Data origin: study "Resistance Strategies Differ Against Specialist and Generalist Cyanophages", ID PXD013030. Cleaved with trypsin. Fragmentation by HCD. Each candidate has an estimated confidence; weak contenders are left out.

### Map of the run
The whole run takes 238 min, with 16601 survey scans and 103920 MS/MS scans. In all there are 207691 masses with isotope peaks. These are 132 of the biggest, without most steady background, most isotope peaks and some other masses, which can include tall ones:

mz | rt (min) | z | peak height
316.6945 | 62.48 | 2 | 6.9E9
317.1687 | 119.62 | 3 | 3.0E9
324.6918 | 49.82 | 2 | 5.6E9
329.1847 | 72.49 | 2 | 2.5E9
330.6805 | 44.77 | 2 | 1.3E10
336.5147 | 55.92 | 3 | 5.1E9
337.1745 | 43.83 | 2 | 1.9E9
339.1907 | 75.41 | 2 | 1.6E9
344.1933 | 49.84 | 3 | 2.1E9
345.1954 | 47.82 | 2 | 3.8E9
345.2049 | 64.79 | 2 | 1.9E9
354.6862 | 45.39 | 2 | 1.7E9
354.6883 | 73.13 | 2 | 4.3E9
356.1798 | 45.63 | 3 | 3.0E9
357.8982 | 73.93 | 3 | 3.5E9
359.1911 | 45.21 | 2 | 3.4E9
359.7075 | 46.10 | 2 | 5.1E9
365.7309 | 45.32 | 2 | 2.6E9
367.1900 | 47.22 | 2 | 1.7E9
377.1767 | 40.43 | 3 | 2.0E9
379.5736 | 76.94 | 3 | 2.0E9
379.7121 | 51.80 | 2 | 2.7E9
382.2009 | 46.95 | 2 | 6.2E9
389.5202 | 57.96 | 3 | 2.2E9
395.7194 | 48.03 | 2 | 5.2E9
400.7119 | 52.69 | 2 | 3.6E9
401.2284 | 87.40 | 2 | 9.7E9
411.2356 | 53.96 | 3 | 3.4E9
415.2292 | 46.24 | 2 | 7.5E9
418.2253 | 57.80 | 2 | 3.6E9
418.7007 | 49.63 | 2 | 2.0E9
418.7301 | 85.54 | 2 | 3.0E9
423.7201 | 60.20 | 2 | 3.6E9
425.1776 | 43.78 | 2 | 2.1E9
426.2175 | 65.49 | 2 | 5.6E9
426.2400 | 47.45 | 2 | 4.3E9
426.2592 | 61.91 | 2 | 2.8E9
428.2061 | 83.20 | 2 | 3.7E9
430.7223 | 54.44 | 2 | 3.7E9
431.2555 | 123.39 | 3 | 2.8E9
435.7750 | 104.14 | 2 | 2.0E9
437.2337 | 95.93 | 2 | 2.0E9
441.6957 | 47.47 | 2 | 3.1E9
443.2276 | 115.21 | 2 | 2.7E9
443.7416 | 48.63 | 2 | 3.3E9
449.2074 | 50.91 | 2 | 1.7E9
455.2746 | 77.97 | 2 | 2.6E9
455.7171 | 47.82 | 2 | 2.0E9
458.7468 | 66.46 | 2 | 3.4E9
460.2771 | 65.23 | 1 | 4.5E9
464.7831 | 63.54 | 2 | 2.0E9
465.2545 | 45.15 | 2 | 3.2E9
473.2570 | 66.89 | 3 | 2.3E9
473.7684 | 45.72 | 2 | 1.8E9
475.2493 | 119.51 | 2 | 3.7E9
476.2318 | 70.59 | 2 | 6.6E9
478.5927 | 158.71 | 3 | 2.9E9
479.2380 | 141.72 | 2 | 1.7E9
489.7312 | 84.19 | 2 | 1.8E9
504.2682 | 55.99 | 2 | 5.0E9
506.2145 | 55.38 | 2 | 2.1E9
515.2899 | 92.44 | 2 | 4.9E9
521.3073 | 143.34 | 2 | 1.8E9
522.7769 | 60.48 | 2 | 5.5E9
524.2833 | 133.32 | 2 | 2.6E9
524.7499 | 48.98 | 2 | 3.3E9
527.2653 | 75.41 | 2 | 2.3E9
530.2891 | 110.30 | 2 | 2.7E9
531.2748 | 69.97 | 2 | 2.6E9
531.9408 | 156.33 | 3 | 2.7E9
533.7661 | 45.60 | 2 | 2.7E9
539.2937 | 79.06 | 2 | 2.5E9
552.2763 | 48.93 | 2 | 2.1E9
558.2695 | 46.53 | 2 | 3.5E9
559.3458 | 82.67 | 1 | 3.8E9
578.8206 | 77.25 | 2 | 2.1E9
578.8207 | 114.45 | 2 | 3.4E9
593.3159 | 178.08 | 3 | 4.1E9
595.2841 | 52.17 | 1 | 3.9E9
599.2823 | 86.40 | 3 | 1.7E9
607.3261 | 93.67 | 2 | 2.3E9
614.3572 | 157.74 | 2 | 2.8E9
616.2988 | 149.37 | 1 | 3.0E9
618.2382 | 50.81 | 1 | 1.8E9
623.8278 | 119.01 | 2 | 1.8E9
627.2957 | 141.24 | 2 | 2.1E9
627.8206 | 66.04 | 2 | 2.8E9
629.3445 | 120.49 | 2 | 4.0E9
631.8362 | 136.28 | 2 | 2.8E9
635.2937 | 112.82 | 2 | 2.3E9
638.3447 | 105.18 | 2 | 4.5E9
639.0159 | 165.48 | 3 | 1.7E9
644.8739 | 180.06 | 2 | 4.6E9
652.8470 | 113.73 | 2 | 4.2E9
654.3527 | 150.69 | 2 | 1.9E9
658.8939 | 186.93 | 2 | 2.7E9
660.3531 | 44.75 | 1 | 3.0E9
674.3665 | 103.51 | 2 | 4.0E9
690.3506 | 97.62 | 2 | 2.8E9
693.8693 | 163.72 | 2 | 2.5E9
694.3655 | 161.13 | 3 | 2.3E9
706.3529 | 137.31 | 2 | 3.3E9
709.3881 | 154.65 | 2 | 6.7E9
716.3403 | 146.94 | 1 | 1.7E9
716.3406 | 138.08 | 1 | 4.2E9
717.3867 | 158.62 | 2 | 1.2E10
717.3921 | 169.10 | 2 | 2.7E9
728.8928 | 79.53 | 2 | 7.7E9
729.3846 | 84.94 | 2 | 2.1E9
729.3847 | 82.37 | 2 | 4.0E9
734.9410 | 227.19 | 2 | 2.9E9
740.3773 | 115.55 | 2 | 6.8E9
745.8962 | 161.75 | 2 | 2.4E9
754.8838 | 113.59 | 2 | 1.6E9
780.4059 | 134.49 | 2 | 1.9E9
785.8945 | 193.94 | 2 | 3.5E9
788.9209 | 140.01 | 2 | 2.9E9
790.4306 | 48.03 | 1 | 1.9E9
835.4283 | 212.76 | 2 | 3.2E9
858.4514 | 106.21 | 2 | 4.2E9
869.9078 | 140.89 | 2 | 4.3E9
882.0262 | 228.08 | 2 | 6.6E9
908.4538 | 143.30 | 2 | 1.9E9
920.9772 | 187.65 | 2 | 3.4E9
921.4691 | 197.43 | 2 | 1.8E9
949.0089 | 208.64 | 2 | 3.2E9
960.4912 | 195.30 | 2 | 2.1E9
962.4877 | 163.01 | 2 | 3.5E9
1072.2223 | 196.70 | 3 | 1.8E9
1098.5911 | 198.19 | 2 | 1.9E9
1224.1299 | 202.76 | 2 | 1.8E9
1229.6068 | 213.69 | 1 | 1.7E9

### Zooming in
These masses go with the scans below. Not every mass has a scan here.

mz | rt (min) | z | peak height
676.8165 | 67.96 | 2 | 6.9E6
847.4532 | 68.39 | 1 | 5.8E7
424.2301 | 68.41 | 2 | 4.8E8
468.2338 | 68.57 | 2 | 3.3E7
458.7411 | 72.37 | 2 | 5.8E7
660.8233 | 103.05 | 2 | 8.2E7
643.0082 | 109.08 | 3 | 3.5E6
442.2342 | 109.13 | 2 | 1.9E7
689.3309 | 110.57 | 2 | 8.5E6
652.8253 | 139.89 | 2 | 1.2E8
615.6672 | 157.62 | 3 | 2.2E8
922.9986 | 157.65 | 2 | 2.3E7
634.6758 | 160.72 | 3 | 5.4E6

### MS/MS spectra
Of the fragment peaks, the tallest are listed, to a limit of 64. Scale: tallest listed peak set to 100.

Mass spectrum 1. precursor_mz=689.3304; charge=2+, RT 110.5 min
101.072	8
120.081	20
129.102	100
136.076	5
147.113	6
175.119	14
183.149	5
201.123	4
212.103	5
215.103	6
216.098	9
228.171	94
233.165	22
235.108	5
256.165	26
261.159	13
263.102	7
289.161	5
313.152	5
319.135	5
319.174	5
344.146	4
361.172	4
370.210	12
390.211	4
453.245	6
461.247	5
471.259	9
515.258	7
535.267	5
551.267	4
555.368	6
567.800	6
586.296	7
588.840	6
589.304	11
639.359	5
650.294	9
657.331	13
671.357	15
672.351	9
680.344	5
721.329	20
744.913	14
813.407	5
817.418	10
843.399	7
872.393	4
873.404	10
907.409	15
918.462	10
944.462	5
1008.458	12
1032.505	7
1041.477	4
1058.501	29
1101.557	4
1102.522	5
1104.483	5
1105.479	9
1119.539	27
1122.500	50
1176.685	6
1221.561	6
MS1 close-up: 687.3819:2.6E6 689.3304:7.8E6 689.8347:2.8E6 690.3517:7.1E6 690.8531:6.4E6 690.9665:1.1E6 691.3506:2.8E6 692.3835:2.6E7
What each peak is:
- y1, 175.119
- y2, 289.161
- y4, 535.267
- y5, 650.294
- y6, 721.329
- y6^2+, 361.172
- y7, 907.409
- y8, 1008.458
- y9, 1122.500
- y10, 1221.561
- b2, 256.165
- b3, 370.210
- b4, 471.259
- b5, 657.331
- b7, 843.399
- y5-64, 586.296
- y8-64, 944.462
- y9-64, 1058.501
- y9-18, 1104.483
- y9-17, 1105.479
- b4-18, 453.245
- a1, 129.102
- a2, 228.171
- NT internal, 216.098
Hits:
#1 [Carbamidomethyl]-VVNTWADM[Oxidation]VNR - 75%
#2 another sequence or form - 25%

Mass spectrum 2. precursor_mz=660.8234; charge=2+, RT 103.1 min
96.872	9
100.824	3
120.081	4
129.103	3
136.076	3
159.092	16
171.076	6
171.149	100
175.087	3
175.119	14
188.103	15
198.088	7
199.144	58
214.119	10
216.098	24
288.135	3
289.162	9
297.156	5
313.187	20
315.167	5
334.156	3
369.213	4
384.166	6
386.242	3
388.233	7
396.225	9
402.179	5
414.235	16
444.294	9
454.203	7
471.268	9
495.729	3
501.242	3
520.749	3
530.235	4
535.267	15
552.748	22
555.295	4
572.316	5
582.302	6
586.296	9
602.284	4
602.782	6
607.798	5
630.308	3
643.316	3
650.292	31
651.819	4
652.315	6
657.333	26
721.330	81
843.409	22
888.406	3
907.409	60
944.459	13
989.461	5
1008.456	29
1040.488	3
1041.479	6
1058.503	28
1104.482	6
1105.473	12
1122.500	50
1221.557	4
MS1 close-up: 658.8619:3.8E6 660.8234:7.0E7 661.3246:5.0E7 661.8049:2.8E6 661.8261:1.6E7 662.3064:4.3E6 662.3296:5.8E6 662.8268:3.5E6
What each peak is:
- y1, 175.119
- y2, 289.162
- y3, 388.233
- y4, 535.267
- y5, 650.292
- y6, 721.330
- y7, 907.409
- y8, 1008.456
- y9, 1122.500
- y10, 1221.557
- b2, 199.144
- b3, 313.187
- b4, 414.235
- y4-64, 471.268
- y5-64, 586.296
- y6-64, 657.333
- y7-64, 843.409
- y8-64, 944.459
- y8-18^2+, 495.729
- y9-64, 1058.503
- y9-18, 1104.482
- y9-17, 1105.473
- y9-18^2+, 552.748
- y10-18^2+, 602.284
- b4-18, 396.225
- b5-18, 582.302
- a2, 171.149
- a4, 386.242
- precursor-18^2+, 651.819
- precursor-17^2+, 652.315
- NT-28 internal, 188.103
- NT-18 internal, 198.088
- VN internal, 214.119
- NT internal, 216.098
- TW internal, 288.135
- VNT-18 internal, 297.156
- VNT internal, 315.167
- NTW-18 internal, 384.166
- NTW internal, 402.179
- VNTW internal, 501.242
- immonium W, 159.092
Hits:
#1 VVNTWADM[Oxidation]VNR - 99%

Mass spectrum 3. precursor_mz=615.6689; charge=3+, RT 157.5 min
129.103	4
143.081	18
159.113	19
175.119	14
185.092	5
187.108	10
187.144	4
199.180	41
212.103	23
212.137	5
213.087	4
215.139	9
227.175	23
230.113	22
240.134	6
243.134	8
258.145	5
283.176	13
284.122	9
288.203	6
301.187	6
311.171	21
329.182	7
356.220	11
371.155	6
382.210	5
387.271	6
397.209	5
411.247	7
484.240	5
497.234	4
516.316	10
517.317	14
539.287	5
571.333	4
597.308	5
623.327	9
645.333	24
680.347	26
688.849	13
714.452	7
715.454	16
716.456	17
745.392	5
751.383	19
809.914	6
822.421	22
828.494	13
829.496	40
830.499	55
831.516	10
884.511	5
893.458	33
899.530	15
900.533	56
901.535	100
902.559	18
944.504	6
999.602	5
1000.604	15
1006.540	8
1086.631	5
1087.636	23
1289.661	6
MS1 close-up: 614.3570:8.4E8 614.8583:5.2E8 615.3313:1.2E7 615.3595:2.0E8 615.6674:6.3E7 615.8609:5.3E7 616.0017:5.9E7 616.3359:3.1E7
What each peak is:
- y1, 175.119
- y3, 411.247
- y5, 623.327
- y6, 680.347
- y7, 751.383
- y8, 822.421
- y9, 893.458
- y10, 1006.540
- y13, 1289.661
- y13^2+, 645.333
- y14^2+, 688.849
- y15^2+, 745.392
- y16^2+, 809.914
- b2, 227.175
- b3, 356.220
- a2, 199.180
- PDA internal, 284.122
- SPDA internal, 371.155
- PDAI internal, 397.209
Hits:
#1 LLELSPDAIAAAGPDHVR - 99%
Apparently also in the isolation window: AASVANVVEVLR, 2+, precursor 614.36. Ions: b2 143.081, b3 230.113, y2 288.203, b4 329.182, y3 387.271, y4 516.316, y6 714.452, y7 828.494, y8 899.530

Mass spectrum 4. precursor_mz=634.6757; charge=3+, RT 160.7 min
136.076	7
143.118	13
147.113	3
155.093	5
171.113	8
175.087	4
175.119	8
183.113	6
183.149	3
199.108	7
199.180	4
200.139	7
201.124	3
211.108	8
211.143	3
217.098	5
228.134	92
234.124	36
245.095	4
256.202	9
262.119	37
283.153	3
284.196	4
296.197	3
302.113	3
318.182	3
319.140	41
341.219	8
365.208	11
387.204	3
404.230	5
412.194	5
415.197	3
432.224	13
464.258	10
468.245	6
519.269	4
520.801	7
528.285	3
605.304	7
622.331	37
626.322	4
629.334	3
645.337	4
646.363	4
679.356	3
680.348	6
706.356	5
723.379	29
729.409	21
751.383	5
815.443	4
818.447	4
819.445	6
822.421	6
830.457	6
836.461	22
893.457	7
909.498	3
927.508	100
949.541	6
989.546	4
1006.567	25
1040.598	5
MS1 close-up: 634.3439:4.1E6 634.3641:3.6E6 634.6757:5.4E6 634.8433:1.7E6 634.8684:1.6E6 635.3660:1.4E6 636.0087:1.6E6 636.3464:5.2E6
What each peak is:
- y1, 175.119
- y6, 680.348
- y7, 751.383
- y8, 822.421
- y9, 893.457
- y13^2+, 645.337
- b1, 171.113
- b2, 284.196
- a1, 143.118
- a2, 256.202
Hits:
#1 [Carbamidomethyl]-LLELSPDAIAAAGPDHVR - 40%
#2 another sequence or form - 60%

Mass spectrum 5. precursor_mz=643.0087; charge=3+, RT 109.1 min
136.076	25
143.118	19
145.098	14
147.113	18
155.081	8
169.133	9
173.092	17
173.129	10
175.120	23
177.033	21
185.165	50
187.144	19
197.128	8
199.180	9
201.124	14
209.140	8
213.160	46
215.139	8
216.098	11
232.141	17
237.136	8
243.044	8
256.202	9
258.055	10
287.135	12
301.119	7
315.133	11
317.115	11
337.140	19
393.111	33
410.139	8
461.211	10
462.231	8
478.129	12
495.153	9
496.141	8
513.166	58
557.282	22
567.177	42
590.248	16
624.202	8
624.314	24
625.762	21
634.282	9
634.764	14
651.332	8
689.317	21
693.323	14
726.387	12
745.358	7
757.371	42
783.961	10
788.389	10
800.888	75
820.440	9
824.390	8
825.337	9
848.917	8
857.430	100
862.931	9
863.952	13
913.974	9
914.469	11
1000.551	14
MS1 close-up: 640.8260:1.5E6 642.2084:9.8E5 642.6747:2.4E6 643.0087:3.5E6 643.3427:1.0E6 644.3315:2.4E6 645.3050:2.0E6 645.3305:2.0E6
What each peak is:
- y1, 175.120
- y2, 232.141
- y4, 461.211
- y5, 590.248
- y6, 689.317
- y7, 788.389
- y12^2+, 651.332
- y14^2+, 757.371
- y15^2+, 800.888
- y16^2+, 857.430
- y17^2+, 913.974
- b2, 213.160
- y16-17^2+, 848.917
- a2, 185.165
- y17^2+ isotope, 914.469
Hits:
#1 VLISPDRGTAQVVENDGR with an M+1 precursor - 99%

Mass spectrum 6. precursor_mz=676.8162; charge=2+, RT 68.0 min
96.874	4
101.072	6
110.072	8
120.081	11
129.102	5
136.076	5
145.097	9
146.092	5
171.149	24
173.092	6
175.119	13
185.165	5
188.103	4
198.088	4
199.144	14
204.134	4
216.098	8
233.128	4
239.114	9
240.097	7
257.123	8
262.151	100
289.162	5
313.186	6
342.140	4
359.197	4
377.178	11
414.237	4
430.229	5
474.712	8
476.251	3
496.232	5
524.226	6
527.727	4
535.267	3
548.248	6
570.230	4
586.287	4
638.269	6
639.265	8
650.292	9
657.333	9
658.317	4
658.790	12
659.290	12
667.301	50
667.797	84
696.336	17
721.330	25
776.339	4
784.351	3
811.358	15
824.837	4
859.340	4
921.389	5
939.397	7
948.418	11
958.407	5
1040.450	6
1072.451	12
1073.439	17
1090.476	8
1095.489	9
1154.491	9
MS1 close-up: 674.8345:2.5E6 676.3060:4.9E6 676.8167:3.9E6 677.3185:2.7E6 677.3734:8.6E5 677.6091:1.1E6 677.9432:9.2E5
Compared with scan 2, this peptide measures about 31.99 Da heavier. The peaks in common include scan 2's b2, b3, b4, y1, y2, y4, y5 and y6. Shifted by that mass: scan 2's y7 to 939.397, y8 to 1040.450, y9 to 1154.491.
What each peak is:
- y1, 175.119
- y2, 289.162
- y4, 535.267
- y5, 650.292
- y6, 721.330
- y7, 939.397
- y8, 1040.450
- y9, 1154.491
- b2, 199.144
- b3, 313.186
- b4, 414.237
- y6-64, 657.333
- y7-18, 921.389
- a2, 171.149
Hits:
#1 VVNTW[Dioxidation]ADM[Oxidation]VNR - 90%

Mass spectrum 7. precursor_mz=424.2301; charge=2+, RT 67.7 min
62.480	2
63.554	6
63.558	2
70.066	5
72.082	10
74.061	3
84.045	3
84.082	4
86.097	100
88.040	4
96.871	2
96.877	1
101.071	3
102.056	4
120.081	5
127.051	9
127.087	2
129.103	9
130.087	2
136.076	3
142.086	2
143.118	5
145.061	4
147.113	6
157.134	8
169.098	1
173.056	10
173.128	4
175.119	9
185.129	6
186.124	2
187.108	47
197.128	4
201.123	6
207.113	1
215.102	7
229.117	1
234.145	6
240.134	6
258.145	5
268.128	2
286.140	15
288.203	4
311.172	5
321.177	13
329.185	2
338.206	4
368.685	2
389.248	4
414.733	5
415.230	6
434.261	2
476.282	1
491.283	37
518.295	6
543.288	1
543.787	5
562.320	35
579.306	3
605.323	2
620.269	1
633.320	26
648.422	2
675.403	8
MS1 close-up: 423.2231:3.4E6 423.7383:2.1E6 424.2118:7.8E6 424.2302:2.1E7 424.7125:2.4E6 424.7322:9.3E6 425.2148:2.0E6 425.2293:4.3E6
What each peak is:
- y1, 147.113
- y2, 234.145
- y3, 321.177
- y4, 434.261
- y5, 491.283
- y6, 562.320
- y7, 675.403
- y7^2+, 338.206
- b2, 173.056
- b3, 286.140
- y1-18, 129.103
- y1-17, 130.087
- b3-18, 268.128
- a2, 145.061
- a3, 258.145
- LA-28 internal, 157.134
- IS-28 internal, 173.128
- LA internal, 185.129
- IS internal, 201.123
- DL internal, 229.117
- AGIS internal, 329.185
- immonium K-17, 84.082
- immonium L/I, 86.097
- immonium D, 88.040
Hits:
#1 GDLAGISSK - 99%

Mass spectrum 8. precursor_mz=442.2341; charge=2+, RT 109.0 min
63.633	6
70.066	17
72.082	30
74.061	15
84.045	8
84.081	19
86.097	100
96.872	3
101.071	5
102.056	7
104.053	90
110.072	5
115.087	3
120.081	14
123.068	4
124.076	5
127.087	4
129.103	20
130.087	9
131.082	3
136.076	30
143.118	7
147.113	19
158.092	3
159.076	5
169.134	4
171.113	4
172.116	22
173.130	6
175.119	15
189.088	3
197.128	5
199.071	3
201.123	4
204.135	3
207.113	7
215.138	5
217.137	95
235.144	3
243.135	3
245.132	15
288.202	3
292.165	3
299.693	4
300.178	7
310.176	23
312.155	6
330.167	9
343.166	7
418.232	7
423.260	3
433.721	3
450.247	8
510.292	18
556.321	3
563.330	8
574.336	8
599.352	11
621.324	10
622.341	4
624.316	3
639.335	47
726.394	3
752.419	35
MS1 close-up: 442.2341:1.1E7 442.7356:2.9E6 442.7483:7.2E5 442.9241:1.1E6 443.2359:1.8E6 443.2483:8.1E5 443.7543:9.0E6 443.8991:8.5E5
What each peak is:
- y1, 147.113
- y2, 310.176
- y3, 423.260
- y4, 510.292
- y5, 639.335
- y6, 752.419
- b2, 245.132
- y1-18, 129.103
- y1-17, 130.087
- y2-18, 292.165
- y5-18, 621.324
- a2, 217.137
- precursor-17^2+, 433.721
- SL-28 internal, 173.130
- SL internal, 201.123
- LE-28 internal, 215.138
- LE internal, 243.135
- LES-18 internal, 312.155
- LES internal, 330.167
- immonium E-18, 84.045
- immonium K-17, 84.081
- immonium L/I, 86.097
- immonium E, 102.056
- immonium M, 104.053
- immonium Y, 136.076
Hits:
#1 MLESLYK - 99%

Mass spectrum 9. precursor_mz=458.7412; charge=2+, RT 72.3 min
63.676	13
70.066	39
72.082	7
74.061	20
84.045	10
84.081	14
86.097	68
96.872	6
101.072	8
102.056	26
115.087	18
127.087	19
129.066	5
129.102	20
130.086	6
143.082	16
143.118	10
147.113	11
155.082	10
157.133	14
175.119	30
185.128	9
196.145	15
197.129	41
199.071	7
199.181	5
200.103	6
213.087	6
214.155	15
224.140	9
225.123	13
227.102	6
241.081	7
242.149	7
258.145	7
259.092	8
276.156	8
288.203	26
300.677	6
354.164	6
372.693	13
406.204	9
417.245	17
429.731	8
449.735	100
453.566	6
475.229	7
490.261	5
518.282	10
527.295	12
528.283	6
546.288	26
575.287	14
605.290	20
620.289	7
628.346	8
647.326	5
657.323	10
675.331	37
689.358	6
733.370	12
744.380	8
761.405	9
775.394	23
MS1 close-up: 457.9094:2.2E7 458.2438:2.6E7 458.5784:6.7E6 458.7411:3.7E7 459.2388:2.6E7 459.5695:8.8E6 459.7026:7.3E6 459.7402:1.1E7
What each peak is:
- y1, 175.119
- y2, 288.203
- y3, 417.245
- y4, 546.288
- y5, 675.331
- b2, 242.149
- y4-18, 528.283
- y5-18, 657.323
- b2-18, 224.140
- b2-17, 225.123
- b3-17, 354.164
- a1, 101.072
- a2, 214.155
- precursor-18^2+, 449.735
- immonium E-18, 84.045
- immonium L/I, 86.097
- immonium E, 102.056
Hits:
#1 QLEEEIR - 99%

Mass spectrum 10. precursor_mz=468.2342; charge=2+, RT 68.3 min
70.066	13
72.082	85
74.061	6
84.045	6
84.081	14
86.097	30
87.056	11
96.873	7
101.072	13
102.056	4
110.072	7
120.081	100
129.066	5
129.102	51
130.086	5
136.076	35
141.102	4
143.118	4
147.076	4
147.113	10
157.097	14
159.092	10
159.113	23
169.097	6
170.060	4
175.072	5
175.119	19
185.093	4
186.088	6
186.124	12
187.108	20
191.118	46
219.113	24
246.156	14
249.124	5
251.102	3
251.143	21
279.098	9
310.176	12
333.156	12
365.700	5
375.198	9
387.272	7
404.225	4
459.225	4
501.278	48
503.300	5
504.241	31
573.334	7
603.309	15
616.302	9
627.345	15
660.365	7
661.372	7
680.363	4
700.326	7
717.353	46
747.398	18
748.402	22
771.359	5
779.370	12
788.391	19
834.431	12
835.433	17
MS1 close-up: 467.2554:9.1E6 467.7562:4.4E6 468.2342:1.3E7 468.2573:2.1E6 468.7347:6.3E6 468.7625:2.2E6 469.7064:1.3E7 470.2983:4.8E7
What each peak is:
- y1, 175.119
- y2, 246.156
- y3, 375.198
- y4, 504.241
- y5, 603.309
- y6, 717.353
- y7, 788.391
- b2, 219.113
- b3, 333.156
- y6-17, 700.326
- y7-17, 771.359
- a2, 191.118
- precursor-18^2+, 459.225
- AN internal, 186.088
- immonium V, 72.082
- immonium E-18, 84.045
- immonium N, 87.056
- immonium E, 102.056
- immonium F, 120.081
Hits:
#1 FANVEEAR - 99%
Apparently also in the isolation window: VSSSADVLR, 2+, precursor 467.25. Ions: b2 187.108, y3 387.272, y5 573.334, y6 660.365, y7 747.398, y8 834.431

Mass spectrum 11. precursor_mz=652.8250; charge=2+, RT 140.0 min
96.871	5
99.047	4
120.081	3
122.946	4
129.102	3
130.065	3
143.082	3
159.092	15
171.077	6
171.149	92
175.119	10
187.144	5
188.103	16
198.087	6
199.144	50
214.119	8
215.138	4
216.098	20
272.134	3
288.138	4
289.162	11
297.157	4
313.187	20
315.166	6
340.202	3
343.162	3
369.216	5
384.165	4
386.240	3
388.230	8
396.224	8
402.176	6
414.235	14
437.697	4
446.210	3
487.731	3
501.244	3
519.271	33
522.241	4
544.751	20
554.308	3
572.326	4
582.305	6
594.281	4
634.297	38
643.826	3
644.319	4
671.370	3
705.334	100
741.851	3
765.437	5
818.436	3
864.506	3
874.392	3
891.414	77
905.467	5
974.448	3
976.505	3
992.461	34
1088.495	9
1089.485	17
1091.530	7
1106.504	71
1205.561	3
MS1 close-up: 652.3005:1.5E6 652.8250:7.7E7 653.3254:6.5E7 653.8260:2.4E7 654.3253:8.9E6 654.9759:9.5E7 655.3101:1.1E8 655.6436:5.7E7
Against scan 2, this peptide measures about 16.00 Da lighter. Recurring here: scan 2's b2, b3, b4, y1, y2 and y3. Moved by the same mass: scan 2's y4 to 519.271, y5 to 634.297, y6 to 705.334, y7 to 891.414, y8 to 992.461.
What each peak is:
- y1, 175.119
- y2, 289.162
- y3, 388.230
- y4, 519.271
- y5, 634.297
- y6, 705.334
- y7, 891.414
- y7^2+, 446.210
- y8, 992.461
- y9, 1106.504
- b2, 199.144
- b3, 313.187
- b4, 414.235
- y2-17, 272.134
- y7-17, 874.392
- y7-17^2+, 437.697
- y8-18, 974.448
- y8-18^2+, 487.731
- y9-18, 1088.495
- y9-17, 1089.485
- y9-18^2+, 544.751
- y10-18^2+, 594.281
- b4-18, 396.224
- b5-18, 582.305
- a2, 171.149
- a4, 386.240
- NT-28 internal, 188.103
- NT-18 internal, 198.087
- VN internal, 214.119
- NT internal, 216.098
- VNT-18 internal, 297.157
- VNT internal, 315.166
- NTW-18 internal, 384.165
- NTW internal, 402.176
- VNTW internal, 501.244
- immonium W, 159.092
Hits:
#1 VVNTWADMVNR - 99%

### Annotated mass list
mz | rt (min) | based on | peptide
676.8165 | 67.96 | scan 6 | VVNTW[Dioxidation]ADM[Oxidation]VNR
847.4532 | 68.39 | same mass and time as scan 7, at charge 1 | GDLAGISSK
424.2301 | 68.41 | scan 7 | GDLAGISSK
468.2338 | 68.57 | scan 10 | FANVEEAR
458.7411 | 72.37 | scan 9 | QLEEEIR
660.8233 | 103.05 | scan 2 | VVNTWADM[Oxidation]VNR
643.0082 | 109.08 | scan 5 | VLISPDRGTAQVVENDGR with an M+1 precursor
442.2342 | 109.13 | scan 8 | MLESLYK
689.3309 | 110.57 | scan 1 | [Carbamidomethyl]-VVNTWADM[Oxidation]VNR (uncertain)
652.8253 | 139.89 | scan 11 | VVNTWADMVNR
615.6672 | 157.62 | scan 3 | LLELSPDAIAAAGPDHVR
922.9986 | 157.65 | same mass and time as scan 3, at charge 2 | LLELSPDAIAAAGPDHVR
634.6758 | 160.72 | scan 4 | [Carbamidomethyl]-LLELSPDAIAAAGPDHVR (only a guess)